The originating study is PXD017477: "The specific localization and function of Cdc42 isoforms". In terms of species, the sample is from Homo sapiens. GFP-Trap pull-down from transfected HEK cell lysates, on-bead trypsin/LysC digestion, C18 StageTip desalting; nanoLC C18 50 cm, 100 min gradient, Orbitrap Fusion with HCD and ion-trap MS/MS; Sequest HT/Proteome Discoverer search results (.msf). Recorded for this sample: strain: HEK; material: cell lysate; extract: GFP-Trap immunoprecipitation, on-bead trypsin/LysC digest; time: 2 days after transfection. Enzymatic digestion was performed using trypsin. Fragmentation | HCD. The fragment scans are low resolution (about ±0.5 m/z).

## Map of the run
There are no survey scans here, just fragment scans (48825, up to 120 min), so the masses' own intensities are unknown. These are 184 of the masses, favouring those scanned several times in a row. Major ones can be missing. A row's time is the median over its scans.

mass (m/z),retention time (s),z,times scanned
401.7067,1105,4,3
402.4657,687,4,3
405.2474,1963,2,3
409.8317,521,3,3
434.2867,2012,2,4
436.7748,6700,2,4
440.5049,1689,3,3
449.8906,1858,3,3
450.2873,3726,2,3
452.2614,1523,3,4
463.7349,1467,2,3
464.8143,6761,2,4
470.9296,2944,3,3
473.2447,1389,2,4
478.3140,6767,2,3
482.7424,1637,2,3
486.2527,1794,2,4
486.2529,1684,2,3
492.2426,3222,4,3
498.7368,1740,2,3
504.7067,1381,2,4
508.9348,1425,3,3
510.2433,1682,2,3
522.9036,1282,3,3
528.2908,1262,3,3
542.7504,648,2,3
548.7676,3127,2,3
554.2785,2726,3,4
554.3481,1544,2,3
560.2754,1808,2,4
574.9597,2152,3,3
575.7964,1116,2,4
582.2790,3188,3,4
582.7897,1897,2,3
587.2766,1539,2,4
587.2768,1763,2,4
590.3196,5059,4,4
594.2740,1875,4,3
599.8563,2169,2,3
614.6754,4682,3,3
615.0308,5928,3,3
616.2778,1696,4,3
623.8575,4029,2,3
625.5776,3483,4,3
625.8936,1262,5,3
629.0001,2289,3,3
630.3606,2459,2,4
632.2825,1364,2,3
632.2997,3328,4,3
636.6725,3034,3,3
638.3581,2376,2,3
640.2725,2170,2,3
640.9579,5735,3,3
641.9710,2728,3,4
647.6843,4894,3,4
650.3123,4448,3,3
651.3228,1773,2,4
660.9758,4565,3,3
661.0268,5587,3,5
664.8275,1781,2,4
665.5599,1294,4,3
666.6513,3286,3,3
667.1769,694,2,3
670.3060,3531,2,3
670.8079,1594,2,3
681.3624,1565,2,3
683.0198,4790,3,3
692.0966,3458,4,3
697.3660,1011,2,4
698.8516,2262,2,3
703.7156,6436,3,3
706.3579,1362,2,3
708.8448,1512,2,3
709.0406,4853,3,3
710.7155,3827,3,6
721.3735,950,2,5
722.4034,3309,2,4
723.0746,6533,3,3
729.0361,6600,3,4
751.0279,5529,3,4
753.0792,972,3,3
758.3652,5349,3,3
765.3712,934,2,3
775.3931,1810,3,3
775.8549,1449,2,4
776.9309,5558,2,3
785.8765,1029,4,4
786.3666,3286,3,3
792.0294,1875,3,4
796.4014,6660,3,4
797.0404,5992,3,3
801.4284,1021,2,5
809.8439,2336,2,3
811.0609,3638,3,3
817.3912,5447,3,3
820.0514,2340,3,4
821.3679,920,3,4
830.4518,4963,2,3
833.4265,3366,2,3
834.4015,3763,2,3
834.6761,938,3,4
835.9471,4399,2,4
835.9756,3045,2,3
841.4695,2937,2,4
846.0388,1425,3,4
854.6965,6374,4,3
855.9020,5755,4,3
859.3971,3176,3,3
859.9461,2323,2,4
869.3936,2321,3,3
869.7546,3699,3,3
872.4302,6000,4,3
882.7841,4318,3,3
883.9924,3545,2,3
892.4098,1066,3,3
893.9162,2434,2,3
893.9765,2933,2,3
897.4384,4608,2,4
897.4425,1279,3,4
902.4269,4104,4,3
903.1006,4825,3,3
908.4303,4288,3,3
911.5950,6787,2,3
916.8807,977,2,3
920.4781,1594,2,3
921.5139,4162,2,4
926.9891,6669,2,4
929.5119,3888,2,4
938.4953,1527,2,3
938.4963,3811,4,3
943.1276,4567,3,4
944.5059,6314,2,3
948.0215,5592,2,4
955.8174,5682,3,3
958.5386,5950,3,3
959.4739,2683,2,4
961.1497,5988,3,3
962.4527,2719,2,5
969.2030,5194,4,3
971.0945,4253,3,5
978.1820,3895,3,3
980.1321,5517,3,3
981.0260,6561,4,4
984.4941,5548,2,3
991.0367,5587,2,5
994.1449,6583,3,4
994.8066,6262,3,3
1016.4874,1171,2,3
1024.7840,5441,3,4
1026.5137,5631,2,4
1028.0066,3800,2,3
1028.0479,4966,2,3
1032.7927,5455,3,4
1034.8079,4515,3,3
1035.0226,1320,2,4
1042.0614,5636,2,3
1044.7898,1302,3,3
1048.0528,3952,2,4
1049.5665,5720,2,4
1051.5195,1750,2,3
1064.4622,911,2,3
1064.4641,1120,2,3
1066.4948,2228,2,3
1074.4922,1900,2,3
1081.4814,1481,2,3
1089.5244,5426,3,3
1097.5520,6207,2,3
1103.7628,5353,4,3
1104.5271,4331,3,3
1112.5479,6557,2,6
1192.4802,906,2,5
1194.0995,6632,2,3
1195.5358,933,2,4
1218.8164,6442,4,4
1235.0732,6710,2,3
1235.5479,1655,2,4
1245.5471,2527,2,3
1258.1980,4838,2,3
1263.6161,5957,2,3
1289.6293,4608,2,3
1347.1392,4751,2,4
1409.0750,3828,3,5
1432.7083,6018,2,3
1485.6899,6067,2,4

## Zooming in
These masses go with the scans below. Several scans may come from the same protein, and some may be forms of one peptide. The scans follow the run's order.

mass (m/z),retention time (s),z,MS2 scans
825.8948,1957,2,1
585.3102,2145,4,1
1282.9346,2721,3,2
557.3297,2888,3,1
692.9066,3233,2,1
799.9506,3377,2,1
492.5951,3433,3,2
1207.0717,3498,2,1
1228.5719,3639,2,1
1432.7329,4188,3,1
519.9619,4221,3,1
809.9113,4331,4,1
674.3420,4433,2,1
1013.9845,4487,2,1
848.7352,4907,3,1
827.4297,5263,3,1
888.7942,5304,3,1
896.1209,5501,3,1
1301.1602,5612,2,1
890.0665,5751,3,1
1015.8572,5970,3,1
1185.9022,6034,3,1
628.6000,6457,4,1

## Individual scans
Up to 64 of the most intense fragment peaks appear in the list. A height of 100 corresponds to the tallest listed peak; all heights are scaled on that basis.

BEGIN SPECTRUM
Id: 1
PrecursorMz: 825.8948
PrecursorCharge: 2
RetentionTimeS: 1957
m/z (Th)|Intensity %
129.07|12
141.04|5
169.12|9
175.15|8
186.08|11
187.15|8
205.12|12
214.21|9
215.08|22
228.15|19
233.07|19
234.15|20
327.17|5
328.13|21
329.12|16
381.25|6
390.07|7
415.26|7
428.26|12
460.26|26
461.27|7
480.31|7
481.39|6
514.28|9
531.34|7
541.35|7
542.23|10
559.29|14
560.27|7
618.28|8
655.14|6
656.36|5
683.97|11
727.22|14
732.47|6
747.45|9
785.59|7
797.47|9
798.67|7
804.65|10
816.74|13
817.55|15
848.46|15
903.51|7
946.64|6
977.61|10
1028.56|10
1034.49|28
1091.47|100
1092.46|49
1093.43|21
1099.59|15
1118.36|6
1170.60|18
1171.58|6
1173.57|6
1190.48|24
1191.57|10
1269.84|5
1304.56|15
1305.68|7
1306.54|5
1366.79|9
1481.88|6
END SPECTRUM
Plausible peptides: unknown

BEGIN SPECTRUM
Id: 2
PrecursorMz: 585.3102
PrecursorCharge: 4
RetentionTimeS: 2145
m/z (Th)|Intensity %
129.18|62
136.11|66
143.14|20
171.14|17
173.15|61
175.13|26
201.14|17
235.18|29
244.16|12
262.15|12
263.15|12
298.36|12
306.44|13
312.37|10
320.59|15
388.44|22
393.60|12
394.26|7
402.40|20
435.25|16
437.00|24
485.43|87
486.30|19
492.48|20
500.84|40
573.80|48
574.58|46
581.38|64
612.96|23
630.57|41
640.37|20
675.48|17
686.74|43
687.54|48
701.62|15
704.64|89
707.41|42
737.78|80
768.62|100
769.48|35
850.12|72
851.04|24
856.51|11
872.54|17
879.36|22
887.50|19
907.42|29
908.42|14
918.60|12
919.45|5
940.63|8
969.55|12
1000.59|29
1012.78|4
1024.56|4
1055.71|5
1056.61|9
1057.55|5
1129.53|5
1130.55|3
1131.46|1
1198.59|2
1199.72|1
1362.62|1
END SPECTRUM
Plausible peptides:
1) KVSSTHYYLLPERPSYLER - firm, 99%
From: Activated CDC42 kinase 1 (TNK2, Q07912)
Marked peaks: 136.11: immonium Y, 175.13: y1, 320.59: b6++, 402.40: b7++ or b4, 573.80: y9++, 612.96: y14+++, 630.57: y10++, 640.37: b6, 675.48: y16+++, 686.74: y11++, 704.64: y17+++, 737.78: y18+++, 768.62: y12++, 850.12: y13++, 918.60: y14++, 1012.78: y16++, 1129.53: y9-NH3, 1130.55: y9-NH3 M+1

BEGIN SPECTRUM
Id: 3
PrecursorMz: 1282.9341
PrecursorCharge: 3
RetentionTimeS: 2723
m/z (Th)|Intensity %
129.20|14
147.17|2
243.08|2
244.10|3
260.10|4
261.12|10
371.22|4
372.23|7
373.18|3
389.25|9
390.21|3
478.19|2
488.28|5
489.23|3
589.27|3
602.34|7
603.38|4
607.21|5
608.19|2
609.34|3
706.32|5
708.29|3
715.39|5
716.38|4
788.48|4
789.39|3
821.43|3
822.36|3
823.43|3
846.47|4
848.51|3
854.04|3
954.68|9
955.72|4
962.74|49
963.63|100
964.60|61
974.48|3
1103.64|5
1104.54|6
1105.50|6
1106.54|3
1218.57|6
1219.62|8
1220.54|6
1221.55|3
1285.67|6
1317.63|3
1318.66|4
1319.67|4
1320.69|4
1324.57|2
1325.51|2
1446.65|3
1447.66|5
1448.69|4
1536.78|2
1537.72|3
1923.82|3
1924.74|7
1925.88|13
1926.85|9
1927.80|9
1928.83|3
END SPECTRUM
Plausible peptides: no confident match

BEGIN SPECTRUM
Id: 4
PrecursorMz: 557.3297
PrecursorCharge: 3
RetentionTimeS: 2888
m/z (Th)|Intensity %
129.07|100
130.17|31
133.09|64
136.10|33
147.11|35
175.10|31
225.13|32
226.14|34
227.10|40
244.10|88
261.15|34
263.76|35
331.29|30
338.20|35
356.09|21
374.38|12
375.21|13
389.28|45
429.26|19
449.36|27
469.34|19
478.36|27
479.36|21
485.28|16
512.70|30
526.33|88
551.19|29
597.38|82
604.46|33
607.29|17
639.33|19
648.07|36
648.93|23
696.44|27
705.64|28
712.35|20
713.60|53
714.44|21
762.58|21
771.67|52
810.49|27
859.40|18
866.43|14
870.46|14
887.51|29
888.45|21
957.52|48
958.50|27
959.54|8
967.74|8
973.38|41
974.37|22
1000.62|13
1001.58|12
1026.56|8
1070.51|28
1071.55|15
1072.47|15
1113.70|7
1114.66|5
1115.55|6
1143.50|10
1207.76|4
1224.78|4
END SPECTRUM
Plausible peptides:
1) KDGGAQLLFRPLLNK - firm, 99%
From: Anoctamin-10 (ANO10, Q9NW15)
Marked peaks: 129.07: y1-H2O, 147.11: y1, 226.14: b2-H2O, 227.10: b2-NH3, 244.10: b2, 261.15: y2, 374.38: y3, 429.26: b5, 469.34: y4-H2O, 696.44: b13-H2O++, 705.64: b13++, 762.58: b14++ or y14-H2O++, 771.67: y14++, 887.51: y7, 888.45: y7 M+1, 1000.62: y8, 1113.70: y9, 1114.66: y9 M+1, 1224.78: y10-NH3

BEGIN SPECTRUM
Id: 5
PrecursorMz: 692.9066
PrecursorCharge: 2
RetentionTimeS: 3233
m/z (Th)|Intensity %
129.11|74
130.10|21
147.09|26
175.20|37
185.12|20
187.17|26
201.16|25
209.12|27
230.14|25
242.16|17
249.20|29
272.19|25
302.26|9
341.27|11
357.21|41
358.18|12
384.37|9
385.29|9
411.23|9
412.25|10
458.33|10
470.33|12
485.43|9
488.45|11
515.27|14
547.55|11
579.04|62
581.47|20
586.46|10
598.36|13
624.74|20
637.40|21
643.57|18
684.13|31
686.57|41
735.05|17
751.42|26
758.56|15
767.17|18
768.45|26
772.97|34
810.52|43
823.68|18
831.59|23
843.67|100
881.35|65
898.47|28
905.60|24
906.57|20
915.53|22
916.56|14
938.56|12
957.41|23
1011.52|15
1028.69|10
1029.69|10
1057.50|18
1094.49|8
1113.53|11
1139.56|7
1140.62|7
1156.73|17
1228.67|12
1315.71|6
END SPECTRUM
Plausible peptides:
1) VEQLFGLGLRPR - firm, 99%
From: Activated CDC42 kinase 1 (TNK2, Q07912)
Marked peaks: 175.20: y1, 201.16: a2, 272.19: y2, 357.21: b3, 358.18: b3 M+1, 411.23: y3-NH3, 458.33: y8++, 470.33: b4, 579.04: y10++, 598.36: y5, 643.57: y11++, 684.13: prec-H2O++, 751.42: y7-NH3, 768.45: y7, 898.47: y8-NH3, 915.53: y8, 916.56: y8 M+1, 957.41: b9, 1028.69: y9, 1113.53: b10, 1139.56: y10-NH3, 1156.73: y10

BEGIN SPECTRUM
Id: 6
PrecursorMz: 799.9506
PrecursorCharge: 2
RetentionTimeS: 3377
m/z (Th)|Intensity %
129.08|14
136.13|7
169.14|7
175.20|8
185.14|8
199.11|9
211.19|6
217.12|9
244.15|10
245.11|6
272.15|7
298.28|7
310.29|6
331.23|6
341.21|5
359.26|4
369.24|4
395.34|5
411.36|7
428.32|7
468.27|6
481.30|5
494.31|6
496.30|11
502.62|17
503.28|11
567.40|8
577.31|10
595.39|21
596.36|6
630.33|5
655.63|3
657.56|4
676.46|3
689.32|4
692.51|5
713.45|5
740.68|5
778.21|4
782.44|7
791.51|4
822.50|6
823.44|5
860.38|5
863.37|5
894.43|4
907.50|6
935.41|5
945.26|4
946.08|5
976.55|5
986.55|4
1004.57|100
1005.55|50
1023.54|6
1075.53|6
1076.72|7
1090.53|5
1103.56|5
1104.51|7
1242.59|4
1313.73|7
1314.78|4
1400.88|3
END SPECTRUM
Plausible peptides:
1) TPSPLVPPGSSPLPPR - firm, 99%
From: Activated CDC42 kinase 1 (TNK2, Q07912)
Marked peaks: 175.20: y1, 199.11: b2, 272.15: y2, 369.24: y3, 468.27: a5, 496.30: b5, 502.62: y10++, 567.40: a6, 577.31: b6-H2O, 595.39: b6, 596.36: b6 M+1, 657.56: y13++, 692.51: b7, 907.50: y9, 986.55: y10-H2O, 1004.57: y10, 1005.55: y10 M+1, 1103.56: y11, 1313.73: y13, 1314.78: y13 M+1, 1400.88: y14

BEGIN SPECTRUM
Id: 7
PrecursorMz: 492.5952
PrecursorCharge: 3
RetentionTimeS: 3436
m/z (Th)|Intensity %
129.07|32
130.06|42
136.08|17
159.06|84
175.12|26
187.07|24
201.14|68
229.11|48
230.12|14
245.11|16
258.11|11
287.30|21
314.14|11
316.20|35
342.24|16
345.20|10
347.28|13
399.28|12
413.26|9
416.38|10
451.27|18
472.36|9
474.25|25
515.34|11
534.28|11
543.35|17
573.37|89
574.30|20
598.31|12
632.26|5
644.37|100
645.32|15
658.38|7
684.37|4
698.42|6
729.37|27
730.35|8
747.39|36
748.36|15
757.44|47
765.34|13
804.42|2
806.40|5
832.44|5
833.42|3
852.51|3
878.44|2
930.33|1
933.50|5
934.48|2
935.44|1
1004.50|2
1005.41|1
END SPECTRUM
Plausible peptides:
1) KVPFAWCAPESLK - good, 90%
From: Activated CDC42 kinase 1 (TNK2, Q07912)
Marked peaks: 129.07: y1-H2O, 130.06: y1-NH3, 159.06: immonium W, 287.30: y5++, 347.28: y3, 472.36: b4, 515.34: a5, 543.35: b5, 573.37: y5, 574.30: y5 M+1, 644.37: y6, 645.32: y6 M+1, 729.37: b6 or y7-H2O, 747.39: y7, 748.36: y7 M+1, 804.42: a7, 832.44: b7, 833.42: b7 M+1, 933.50: y8, 934.48: y8 M+1, 1004.50: y9, 1005.41: y9 M+1

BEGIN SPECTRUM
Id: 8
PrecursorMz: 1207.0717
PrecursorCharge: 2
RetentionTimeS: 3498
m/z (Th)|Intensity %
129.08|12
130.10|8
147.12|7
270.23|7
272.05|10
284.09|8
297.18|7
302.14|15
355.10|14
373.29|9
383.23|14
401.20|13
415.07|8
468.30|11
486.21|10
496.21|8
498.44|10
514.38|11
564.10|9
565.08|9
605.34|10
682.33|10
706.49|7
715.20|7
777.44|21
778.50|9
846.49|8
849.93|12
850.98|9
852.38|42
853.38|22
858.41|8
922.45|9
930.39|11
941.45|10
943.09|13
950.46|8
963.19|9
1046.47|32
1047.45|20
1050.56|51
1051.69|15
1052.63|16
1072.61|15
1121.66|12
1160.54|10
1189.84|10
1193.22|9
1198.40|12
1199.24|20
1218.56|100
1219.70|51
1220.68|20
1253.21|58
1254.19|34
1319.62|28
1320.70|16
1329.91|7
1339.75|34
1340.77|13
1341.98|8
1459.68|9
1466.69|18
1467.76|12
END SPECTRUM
Plausible peptides:
1) EGDVLSNCEFTPAPTPQEHLTK - good, 90%
From: Tetratricopeptide repeat protein 27 (TTC27, Q6P3X3)
Marked peaks: 129.08: y1-H2O, 147.12: y1, 284.09: b3-H2O, 302.14: b3, 383.23: b4-H2O, 401.20: b4, 486.21: a5, 496.21: b5-H2O, 715.20: b7, 849.93: y15++, 852.38: y7, 853.38: y7 M+1, 930.39: b9-NH3, 950.46: y17++, 1050.56: y9, 1051.69: y9 M+1, 1121.66: y10, 1218.56: y11, 1219.70: y11 M+1, 1319.62: y12, 1320.70: y12 M+1, 1466.69: y13, 1467.76: y13 M+1

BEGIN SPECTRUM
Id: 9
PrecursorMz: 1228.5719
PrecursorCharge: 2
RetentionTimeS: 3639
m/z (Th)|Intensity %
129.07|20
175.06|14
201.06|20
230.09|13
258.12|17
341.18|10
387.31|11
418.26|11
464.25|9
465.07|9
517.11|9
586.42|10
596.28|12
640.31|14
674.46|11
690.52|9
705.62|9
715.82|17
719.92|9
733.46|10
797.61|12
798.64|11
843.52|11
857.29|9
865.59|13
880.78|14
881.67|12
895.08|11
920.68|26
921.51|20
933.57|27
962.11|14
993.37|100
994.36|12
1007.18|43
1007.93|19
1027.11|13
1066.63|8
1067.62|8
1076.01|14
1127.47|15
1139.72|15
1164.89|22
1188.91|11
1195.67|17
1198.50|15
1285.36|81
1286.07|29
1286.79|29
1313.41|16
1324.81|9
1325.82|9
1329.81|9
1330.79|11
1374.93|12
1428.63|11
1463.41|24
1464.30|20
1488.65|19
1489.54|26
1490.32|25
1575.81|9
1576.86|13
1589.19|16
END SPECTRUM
Plausible peptides:
1) RTPLQHEAPLWMDQLCT[-18.0106]GCM[+15.9949]K - speculative, 25%
From: 5'-nucleotidase domain-containing protein 2 (NT5DC2, Q9H857), if the peptide is right
Marked peaks: 129.07: a1 or y1-H2O, 230.09: a2, 258.12: b2, 596.28: b5, 640.31: y6, 733.46: b6, 933.57: b8, 993.37: b17-H2O++ or b17-NH3++, 1127.47: y10, 1313.41: y11, 1329.81: b11, 1575.81: b13

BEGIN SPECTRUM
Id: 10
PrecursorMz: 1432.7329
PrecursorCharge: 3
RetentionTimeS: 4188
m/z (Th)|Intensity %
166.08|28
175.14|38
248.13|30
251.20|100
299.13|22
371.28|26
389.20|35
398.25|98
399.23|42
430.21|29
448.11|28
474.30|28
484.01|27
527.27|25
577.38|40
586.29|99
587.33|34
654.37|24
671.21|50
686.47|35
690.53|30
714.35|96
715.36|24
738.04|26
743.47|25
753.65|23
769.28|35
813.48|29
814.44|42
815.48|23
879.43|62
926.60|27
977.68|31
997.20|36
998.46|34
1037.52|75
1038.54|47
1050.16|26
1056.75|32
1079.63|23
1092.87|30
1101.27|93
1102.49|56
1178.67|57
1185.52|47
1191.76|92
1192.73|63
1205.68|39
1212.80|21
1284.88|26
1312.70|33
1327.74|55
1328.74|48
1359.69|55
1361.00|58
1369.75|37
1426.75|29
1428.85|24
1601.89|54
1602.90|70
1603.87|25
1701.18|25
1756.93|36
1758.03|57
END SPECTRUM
Plausible peptides: no peptide assigned

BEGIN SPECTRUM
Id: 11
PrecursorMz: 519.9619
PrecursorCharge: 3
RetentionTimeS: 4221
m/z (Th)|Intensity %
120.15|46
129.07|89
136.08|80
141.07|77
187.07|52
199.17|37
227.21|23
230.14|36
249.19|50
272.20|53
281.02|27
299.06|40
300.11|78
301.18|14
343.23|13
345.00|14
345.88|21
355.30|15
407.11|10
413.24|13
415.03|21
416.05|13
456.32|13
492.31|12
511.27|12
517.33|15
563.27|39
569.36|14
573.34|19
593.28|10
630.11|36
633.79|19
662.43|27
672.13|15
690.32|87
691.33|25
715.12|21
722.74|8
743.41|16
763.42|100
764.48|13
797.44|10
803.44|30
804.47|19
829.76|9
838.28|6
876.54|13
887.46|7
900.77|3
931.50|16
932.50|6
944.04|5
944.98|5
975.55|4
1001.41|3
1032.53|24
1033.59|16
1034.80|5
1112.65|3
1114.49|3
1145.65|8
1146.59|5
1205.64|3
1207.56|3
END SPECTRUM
Plausible peptides:
1) LWILTKLPGEMEK - firm, 99%
From: Lysophospholipase-like protein 1 (LYPLAL1, Q5VWZ2)
Marked peaks: 129.07: y1-H2O, 272.20: a2, 300.11: b2, 345.00: y9+++, 345.88: y6++, 407.11: y3, 413.24: b3, 573.34: y10++, 593.28: y5, 630.11: y11++, 690.32: y6, 691.33: y6 M+1, 722.74: y12++, 803.44: y7, 804.47: y7 M+1, 931.50: y8, 932.50: y8 M+1, 1032.53: y9, 1033.59: y9 M+1, 1145.65: y10, 1146.59: y10 M+1

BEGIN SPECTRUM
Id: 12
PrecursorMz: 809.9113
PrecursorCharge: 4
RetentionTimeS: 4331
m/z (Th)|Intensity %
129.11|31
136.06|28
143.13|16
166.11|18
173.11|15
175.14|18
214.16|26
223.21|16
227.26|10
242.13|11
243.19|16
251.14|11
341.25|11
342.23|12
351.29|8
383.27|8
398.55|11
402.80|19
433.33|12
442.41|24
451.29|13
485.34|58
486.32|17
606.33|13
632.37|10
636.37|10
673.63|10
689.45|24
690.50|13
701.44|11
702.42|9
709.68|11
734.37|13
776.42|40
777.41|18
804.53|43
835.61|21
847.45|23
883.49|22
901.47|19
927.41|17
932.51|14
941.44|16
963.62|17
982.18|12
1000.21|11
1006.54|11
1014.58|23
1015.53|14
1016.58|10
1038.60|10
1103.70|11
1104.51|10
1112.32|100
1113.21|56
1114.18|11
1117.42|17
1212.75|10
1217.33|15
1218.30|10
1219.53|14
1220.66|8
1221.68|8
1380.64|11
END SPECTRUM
Plausible peptides:
1) RSPSTATLSLPSLEAYRDPSCLSPASSLSSR - good, 90%
From: Nuclear factor of activated T-cells, cytoplasmic 1 (NFATC1, O95644)
Marked peaks: 129.11: a1, 136.06: immonium Y, 175.14: y1, 341.25: b3, 351.29: b7++, 402.80: y8++, 451.29: b9++, 636.37: y6, 689.45: y7-H2O, 690.50: y7-H2O M+1, 701.44: b7, 709.68: y20+++, 804.53: y8, 883.49: b9-H2O, 901.47: b9, 963.62: y18++ or b28+++, 1014.58: b10, 1015.53: b10 M+1, 1112.32: y21++, 1117.42: b21++, 1217.33: b23++

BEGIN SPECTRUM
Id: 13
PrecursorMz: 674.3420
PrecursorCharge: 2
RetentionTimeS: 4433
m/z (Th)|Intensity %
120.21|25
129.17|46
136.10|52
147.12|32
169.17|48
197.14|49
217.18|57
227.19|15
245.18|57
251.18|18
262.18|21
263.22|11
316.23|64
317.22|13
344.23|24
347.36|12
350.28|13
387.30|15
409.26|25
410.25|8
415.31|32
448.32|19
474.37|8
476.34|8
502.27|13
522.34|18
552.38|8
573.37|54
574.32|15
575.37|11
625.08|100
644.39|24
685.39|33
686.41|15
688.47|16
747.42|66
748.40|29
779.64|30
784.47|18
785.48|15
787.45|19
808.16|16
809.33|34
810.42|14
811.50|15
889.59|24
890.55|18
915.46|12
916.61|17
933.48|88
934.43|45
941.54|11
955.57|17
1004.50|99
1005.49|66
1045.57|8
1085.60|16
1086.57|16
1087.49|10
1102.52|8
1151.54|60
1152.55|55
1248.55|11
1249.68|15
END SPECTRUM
Relative to scan 7, the neutral mass is about 128.09 Da lighter. The peaks in common include that scan's y3, y5, y6, y7, y8 and y9. Moved by the same mass: that scan's b4 to 344.23 (b3 here), b5 to 415.31 (b4 here).
Plausible peptides:
1) VPFAWCAPESLK - good, 90%
From: Activated CDC42 kinase 1 (TNK2, Q07912)
Marked peaks: 120.21: immonium F, 129.17: y1-H2O, 147.12: y1, 169.17: a2, 197.14: b2, 316.23: a3, 344.23: b3, 347.36: y3, 387.30: a4, 415.31: b4, 476.34: y4, 573.37: y5, 574.32: y5 M+1, 625.08: y11++, 644.39: y6, 747.42: y7, 748.40: y7 M+1, 915.46: y8-H2O, 933.48: y8, 934.43: y8 M+1, 1004.50: y9, 1005.49: y9 M+1, 1151.54: y10, 1152.55: y10 M+1, 1248.55: y11

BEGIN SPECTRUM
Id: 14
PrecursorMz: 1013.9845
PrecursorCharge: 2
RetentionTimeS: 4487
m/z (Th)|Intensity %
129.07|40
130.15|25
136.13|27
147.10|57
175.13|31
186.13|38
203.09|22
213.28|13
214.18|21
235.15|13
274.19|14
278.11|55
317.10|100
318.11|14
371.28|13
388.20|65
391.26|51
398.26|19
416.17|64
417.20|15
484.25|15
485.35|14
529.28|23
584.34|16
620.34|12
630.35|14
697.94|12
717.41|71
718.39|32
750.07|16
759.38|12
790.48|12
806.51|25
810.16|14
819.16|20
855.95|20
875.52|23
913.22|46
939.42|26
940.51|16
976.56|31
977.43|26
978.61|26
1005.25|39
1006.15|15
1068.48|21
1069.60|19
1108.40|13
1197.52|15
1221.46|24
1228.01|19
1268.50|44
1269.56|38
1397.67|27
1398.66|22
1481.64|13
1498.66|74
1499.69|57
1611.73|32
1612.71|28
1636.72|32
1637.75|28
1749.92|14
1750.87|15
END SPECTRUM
Plausible peptides:
1) AMNVLTEAEERYNDLMK - firm, 99%
From: Structural maintenance of chromosomes protein 2 (SMC2, O95347)
Marked peaks: 129.07: y1-H2O, 136.13: immonium Y, 147.10: y1, 175.13: a2, 203.09: b2, 278.11: y2, 317.10: b3, 388.20: a4, 391.26: y3, 398.26: b4-H2O, 416.17: b4, 417.20: b4 M+1, 529.28: b5, 620.34: y5, 630.35: b6, 750.07: y12++, 759.38: b7, 806.51: y13++, 855.95: y14++, 875.52: b15++, 913.22: y15++, 939.42: y7, 940.51: y7 M+1, 978.61: y16++, 1005.25: prec-H2O++, 1068.48: y8, 1197.52: y9, 1268.50: y10, 1269.56: y10 M+1, 1397.67: y11, 1398.66: y11 M+1, 1481.64: y12-NH3, 1498.66: y12, 1499.69: y12 M+1, 1611.73: y13, 1612.71: y13 M+1, 1636.72: b14, 1637.75: b14 M+1, 1749.92: b15, 1750.87: b15 M+1

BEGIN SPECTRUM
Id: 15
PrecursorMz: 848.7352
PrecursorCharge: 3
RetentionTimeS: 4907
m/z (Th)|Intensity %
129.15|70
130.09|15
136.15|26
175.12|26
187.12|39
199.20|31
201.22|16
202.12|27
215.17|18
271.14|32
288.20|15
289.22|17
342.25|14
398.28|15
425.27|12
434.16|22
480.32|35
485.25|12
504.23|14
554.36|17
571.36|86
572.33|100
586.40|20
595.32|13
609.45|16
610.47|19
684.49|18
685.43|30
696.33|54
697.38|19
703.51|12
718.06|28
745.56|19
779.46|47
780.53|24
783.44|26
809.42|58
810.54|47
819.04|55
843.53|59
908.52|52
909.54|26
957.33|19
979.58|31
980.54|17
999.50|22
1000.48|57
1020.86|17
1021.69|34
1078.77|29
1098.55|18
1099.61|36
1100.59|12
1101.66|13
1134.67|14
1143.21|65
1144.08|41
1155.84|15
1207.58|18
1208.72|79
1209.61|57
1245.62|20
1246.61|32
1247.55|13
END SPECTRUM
Plausible peptides:
1) KMEDEMDRLATNMAVITDFSAR - firm, 99%
From: Vacuolar protein sorting-associated protein 51 homolog (VPS51, Q9UID3)
Marked peaks: 175.12: y1, 480.32: y4, 504.23: b4, 595.32: y5, 610.47: b10++, 696.33: y6, 697.38: y6 M+1, 718.06: b12++, 783.44: b13++, 809.42: y7, 819.04: b14++, 908.52: y8, 909.54: y8 M+1, 979.58: y9, 980.54: y9 M+1, 1020.86: y18++, 1078.77: y19++, 1143.21: y20++, 1207.58: y11-NH3, 1208.72: y21++

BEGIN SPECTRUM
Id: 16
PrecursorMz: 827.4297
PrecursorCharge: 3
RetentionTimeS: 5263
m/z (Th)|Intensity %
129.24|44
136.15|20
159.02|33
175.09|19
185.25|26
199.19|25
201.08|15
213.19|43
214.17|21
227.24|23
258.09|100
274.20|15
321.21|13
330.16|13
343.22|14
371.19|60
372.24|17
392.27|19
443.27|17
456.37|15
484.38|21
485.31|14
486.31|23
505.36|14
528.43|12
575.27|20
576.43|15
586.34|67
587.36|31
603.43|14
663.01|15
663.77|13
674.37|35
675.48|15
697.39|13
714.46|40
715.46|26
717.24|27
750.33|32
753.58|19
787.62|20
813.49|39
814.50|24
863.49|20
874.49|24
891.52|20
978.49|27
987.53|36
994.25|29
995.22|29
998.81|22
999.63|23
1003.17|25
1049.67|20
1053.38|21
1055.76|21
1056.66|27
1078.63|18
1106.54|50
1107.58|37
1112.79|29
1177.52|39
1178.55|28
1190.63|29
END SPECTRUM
Plausible peptides:
1) SAVLISSKPGCFIAGADINMLAACK - good, 90%
From: Trifunctional enzyme subunit alpha, mitochondrial (HADHA, P40939)
Marked peaks: 159.02: b2, 258.09: b3, 321.21: y3, 343.22: a4, 371.19: b4, 372.24: b4 M+1, 392.27: y4, 484.38: b5, 505.36: y5, 750.33: y7, 863.49: y8, 978.49: y9, 998.81: y20++, 1055.76: y21++, 1106.54: y11, 1107.58: y11 M+1, 1177.52: y12, 1178.55: y12 M+1, 1190.63: b12

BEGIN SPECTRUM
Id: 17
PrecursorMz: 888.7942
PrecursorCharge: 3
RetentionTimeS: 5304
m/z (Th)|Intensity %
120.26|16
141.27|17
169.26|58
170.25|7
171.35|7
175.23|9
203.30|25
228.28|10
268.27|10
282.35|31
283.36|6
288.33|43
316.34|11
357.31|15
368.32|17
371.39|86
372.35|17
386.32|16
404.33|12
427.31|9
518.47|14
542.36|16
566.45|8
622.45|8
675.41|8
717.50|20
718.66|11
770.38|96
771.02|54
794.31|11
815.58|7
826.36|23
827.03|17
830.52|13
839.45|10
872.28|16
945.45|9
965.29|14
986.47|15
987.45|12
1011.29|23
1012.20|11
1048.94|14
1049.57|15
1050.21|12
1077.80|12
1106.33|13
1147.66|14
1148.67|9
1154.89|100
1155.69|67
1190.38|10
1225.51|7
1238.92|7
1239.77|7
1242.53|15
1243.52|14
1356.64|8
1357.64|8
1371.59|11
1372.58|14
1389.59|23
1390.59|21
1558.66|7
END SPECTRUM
Plausible peptides:
1) TSPAPGGPAGEGPLQSLTCLIGEKDLR - good, 90%
From: Activated CDC42 kinase 1 (TNK2, Q07912)
Marked peaks: 175.23: y1, 268.27: b3-H2O, 288.33: y2, 357.31: b4, 386.32: y3-NH3, 717.50: y6, 718.66: y6 M+1, 770.38: y23+++, 826.36: y25+++, 830.52: y7, 872.28: y16++, 965.29: y18++, 1077.80: y21++, 1106.33: y22++, 1147.66: y10, 1148.67: y10 M+1, 1154.89: y23++, 1190.38: y24++, 1238.92: y25++

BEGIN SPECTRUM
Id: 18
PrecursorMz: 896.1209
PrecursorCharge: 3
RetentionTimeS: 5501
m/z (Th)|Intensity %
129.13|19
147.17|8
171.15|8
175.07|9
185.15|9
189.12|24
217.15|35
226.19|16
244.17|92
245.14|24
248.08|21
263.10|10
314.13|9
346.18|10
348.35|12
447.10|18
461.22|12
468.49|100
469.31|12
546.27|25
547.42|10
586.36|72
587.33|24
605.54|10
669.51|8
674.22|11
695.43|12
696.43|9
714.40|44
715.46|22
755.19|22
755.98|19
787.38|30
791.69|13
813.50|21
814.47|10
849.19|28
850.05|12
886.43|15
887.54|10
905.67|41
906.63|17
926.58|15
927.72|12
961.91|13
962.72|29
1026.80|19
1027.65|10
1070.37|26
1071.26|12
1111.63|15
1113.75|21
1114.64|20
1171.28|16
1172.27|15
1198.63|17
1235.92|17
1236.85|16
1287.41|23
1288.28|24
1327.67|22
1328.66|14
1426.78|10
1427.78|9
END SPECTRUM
Plausible peptides:
1) ICEDSSELLDSDALNRPLNIMIPK - good, 90%
From: Transportin-2 (TNPO2, O14787)
Marked peaks: 129.13: y1-H2O, 147.17: y1, 189.12: a2, 217.15: b2, 226.19: y2-H2O, 244.17: y2, 346.18: b3, 461.22: b4, 791.69: y14++, 849.19: y15++, 905.67: y16++, 1026.80: y18++, 1070.37: y19++, 1113.75: y20++, 1171.28: y21++, 1235.92: y22++, 1287.41: y23++

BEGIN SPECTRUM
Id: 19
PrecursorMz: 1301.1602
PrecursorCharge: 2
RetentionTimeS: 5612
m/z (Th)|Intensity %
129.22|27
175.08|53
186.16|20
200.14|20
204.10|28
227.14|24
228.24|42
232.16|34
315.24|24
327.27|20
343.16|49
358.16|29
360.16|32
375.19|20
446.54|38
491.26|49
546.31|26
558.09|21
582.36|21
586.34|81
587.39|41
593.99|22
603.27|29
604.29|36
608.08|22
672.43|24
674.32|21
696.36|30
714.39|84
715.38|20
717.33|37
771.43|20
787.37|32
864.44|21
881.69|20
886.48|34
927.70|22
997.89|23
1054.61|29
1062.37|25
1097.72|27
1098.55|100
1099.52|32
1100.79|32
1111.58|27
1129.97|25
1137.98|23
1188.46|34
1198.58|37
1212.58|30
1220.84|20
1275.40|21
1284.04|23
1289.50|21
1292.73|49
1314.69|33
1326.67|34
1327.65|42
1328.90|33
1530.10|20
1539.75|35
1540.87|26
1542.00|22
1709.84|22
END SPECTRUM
Plausible peptides:
1) VQDLFCSVGLNVNNPHFLIMQGR - good, 90%
From: Structural maintenance of chromosomes protein 2 (SMC2, O95347)
Marked peaks: 175.08: y1, 200.14: a2, 228.24: b2, 232.16: y2, 315.24: a3, 343.16: b3, 360.16: y3, 491.26: y4, 586.34: y5-H2O, 587.39: y5-H2O M+1, 603.27: b5, 604.29: y5, 717.33: y6, 864.44: y7, 1062.37: b10, 1098.55: y9, 1099.52: y9 M+1, 1129.97: y20++, 1212.58: y10, 1326.67: y11, 1539.75: y13, 1540.87: y13 M+1, 1709.84: y15

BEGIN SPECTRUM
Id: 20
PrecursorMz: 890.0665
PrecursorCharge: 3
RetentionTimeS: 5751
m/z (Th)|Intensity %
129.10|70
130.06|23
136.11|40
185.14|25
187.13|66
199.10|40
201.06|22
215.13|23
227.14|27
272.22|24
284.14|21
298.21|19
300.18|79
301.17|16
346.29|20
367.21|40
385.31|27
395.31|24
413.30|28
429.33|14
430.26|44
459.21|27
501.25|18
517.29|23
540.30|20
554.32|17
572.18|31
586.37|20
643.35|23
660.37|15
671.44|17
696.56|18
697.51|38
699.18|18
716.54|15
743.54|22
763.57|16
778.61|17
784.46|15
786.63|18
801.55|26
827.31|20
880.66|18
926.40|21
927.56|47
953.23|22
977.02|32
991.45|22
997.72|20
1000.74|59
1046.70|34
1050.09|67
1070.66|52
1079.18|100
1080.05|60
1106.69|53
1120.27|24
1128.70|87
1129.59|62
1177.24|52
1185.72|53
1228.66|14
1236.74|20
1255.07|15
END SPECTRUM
Plausible peptides:
1) EGLIVGFVHSM[+15.9949]CQT[-18.0106]AQSFCDSPGEK - speculative, 15%
2) EGLIVGFVHS[-18.0106]M[+15.9949]CQTAQSFCDSPGEK - speculative, 10%
3) EGLIVGFVHSM[+15.9949]CQTAQSFCD[-18.0106]SPGEK - speculative, 10%
4) EGLIVGFVHSM[+15.9949]CQTAQS[-18.0106]FCDSPGEK - speculative, 5%
Localization is not certain.
From: Vacuolar protein sorting-associated protein 51 homolog (VPS51, Q9UID3), if the peptide is right
Marked peaks, taking the likeliest candidate: 129.10: y1-H2O, 187.13: b2, 272.22: a3, 300.18: b3, 385.31: a4, 395.31: b4-H2O, 413.30: b4, 430.26: y4, 517.29: y5, 716.54: b7, 786.63: b15++, 927.56: y17++, 977.02: y18++, 1079.18: y20++, 1120.27: b21++, 1128.70: y21++

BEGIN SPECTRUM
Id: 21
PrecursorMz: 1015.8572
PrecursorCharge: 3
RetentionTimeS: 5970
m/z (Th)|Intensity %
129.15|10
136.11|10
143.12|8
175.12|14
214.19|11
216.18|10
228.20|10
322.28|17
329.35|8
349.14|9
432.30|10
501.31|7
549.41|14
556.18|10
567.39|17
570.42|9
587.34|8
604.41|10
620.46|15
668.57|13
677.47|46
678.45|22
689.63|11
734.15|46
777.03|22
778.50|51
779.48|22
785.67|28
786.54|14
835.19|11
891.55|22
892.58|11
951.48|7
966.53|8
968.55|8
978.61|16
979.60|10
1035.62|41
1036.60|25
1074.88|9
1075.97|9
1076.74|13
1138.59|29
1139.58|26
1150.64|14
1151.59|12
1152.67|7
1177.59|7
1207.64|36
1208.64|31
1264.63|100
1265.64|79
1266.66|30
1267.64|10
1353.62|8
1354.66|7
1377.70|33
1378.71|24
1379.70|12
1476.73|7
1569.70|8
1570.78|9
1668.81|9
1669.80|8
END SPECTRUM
Plausible peptides:
1) AAAYNLVQHGITNLCVIGGDGSLTGANIFR - good, 90%
From: ATP-dependent 6-phosphofructokinase, liver type (PFKL, P17858)
Marked peaks: 136.11: immonium Y, 143.12: b2, 175.12: y1, 214.19: b3, 322.28: y2, 549.41: y4, 587.34: b6-NH3, 604.41: b6 or y12++, 620.46: y5 or b12++, 677.47: y6, 678.45: y6 M+1, 689.63: y14++, 734.15: b14++, 778.50: y7, 779.48: y7 M+1, 785.67: b15++, 835.19: b16++, 891.55: y8, 892.58: y8 M+1, 951.48: b9-NH3, 968.55: b9, 978.61: y9, 979.60: y9 M+1, 1035.62: y10, 1036.60: y10 M+1, 1138.59: b11, 1150.64: y11, 1151.59: y11 M+1, 1207.64: y12, 1208.64: y12 M+1, 1264.63: y13, 1265.64: y13 M+1, 1353.62: b13 or b28-H2O++, 1377.70: y14, 1378.71: y14 M+1, 1476.73: y15, 1569.70: b15, 1570.78: b15 M+1, 1668.81: b16, 1669.80: b16 M+1

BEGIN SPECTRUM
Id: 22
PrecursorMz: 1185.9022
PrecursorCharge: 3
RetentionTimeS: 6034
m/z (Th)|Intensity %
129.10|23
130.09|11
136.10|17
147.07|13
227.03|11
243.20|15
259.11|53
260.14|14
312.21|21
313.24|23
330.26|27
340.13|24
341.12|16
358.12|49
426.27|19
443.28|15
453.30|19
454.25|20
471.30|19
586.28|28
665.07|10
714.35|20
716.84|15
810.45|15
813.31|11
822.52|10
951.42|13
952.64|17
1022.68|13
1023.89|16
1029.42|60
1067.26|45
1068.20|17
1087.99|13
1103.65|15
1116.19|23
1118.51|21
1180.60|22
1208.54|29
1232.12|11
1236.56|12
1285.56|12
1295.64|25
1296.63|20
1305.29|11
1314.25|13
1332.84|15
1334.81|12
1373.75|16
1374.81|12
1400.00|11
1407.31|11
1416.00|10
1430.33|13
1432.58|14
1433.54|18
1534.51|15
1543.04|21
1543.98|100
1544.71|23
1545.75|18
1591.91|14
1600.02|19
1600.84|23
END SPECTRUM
Plausible peptides:
1) SNGVLPELFQCHGTADELVLHSWAEETNSMLK - good, 90%
From: Lysophospholipase-like protein 1 (LYPLAL1, Q5VWZ2)
Marked peaks: 129.10: y1-H2O, 147.07: y1, 243.20: y2-NH3, 259.11: b3, 340.13: b4-H2O, 358.12: b4, 443.28: a5, 453.30: b5-H2O, 454.25: b5-NH3, 471.30: b5, 716.84: y12++, 810.45: b8, 822.52: y7, 951.42: y8, 1029.42: y27+++, 1067.26: y28+++, 1087.99: y19++, 1116.19: y20++, 1208.54: y10, 1236.56: y22++, 1295.64: y11, 1296.63: y11 M+1, 1373.75: y24++, 1430.33: y25++, 1432.58: y12, 1545.75: y13, 1600.02: y28++

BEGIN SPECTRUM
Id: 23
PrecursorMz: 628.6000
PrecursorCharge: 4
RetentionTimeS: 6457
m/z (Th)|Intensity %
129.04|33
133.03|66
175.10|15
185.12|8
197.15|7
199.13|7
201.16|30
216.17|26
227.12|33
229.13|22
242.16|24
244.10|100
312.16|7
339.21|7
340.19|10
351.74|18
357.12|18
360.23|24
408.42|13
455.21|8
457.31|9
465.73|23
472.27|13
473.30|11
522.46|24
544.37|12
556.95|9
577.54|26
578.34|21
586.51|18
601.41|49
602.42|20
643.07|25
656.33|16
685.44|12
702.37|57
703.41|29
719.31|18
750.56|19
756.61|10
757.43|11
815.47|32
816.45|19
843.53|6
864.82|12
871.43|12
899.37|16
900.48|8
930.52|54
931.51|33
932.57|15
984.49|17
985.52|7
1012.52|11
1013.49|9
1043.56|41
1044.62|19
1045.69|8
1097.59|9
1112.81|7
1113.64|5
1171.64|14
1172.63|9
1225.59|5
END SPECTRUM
Plausible peptides:
1) DQLDIAKDISQLQIDLTGALGKR - firm, 99%
From: Tetratricopeptide repeat protein 27 (TTC27, Q6P3X3)
Marked peaks: 175.10: y1, 216.17: a2, 227.12: b2-NH3, 244.10: b2, 339.21: b3-H2O, 340.19: b3-NH3, 351.74: y7++, 357.12: b3, 360.23: y3, 408.42: y8++, 465.73: y9++ or y13-H2O+++, 472.27: b4, 473.30: y4, 522.46: y10++, 544.37: y5, 586.51: y11++, 601.41: y6, 602.42: y6 M+1, 643.07: y12++, 656.33: b6, 685.44: y7-NH3, 702.37: y7, 703.41: y7 M+1, 719.31: y20+++, 750.56: y14++, 815.47: y8, 816.45: y8 M+1, 864.82: y16++, 871.43: a8, 899.37: b8, 900.48: b8 M+1, 930.52: y9, 931.51: y9 M+1, 984.49: b18++ or a9, 1012.52: b9, 1043.56: y10, 1044.62: y10 M+1, 1171.64: y11, 1172.63: y11 M+1

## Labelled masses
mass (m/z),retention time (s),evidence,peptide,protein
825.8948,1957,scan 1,unknown,-
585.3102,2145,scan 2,KVSSTHYYLLPERPSYLER,TNK2
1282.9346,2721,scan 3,unknown,-
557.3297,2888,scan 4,KDGGAQLLFRPLLNK,ANO10
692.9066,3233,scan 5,VEQLFGLGLRPR,TNK2
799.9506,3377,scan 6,TPSPLVPPGSSPLPPR,TNK2
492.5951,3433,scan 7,KVPFAWCAPESLK,TNK2
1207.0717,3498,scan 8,EGDVLSNCEFTPAPTPQEHLTK,TTC27
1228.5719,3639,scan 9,RTPLQHEAPLWMDQLCT[-18.0106]GCM[+15.9949]K (only a guess),"NT5DC2, if the peptide is right"
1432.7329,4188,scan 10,unknown,-
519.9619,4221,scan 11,LWILTKLPGEMEK,LYPLAL1
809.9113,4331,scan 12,RSPSTATLSLPSLEAYRDPSCLSPASSLSSR,NFATC1
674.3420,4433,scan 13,VPFAWCAPESLK,TNK2
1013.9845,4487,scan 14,AMNVLTEAEERYNDLMK,SMC2
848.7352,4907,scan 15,KMEDEMDRLATNMAVITDFSAR,VPS51
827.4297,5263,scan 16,SAVLISSKPGCFIAGADINMLAACK,HADHA
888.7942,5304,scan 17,TSPAPGGPAGEGPLQSLTCLIGEKDLR,TNK2
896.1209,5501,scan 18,ICEDSSELLDSDALNRPLNIMIPK,TNPO2
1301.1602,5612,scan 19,VQDLFCSVGLNVNNPHFLIMQGR,SMC2
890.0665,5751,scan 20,EGLIVGFVHSM[+15.9949]CQT[-18.0106]AQSFCDSPGEK (only a guess),"VPS51, if the peptide is right"
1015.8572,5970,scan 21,AAAYNLVQHGITNLCVIGGDGSLTGANIFR,PFKL
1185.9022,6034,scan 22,SNGVLPELFQCHGTADELVLHSWAEETNSMLK,LYPLAL1
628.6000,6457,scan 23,DQLDIAKDISQLQIDLTGALGKR,TTC27

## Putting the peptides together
- Scans 2, 5, 6, 7, 13 and 17: 6 peptides of Activated CDC42 kinase 1 (TNK2, Q07912). These scans cover residues 101-127, 291-303, 791-806, 853-871 and 995-1006 of its 1038 residues.
- Scans 8 and 23: 2 peptides of Tetratricopeptide repeat protein 27 (TTC27, Q6P3X3). These scans cover residues 252-274 and 292-313 of its 843 residues.
- Scans 11 and 22: 2 peptides of Lysophospholipase-like protein 1 (LYPLAL1, Q5VWZ2). These scans cover residues 164-195 and 223-235 of its 237 residues.
- Scans 14 and 19: 2 peptides of Structural maintenance of chromosomes protein 2 (SMC2, O95347). These scans cover residues 127-149 and 987-1003 of its 1197 residues.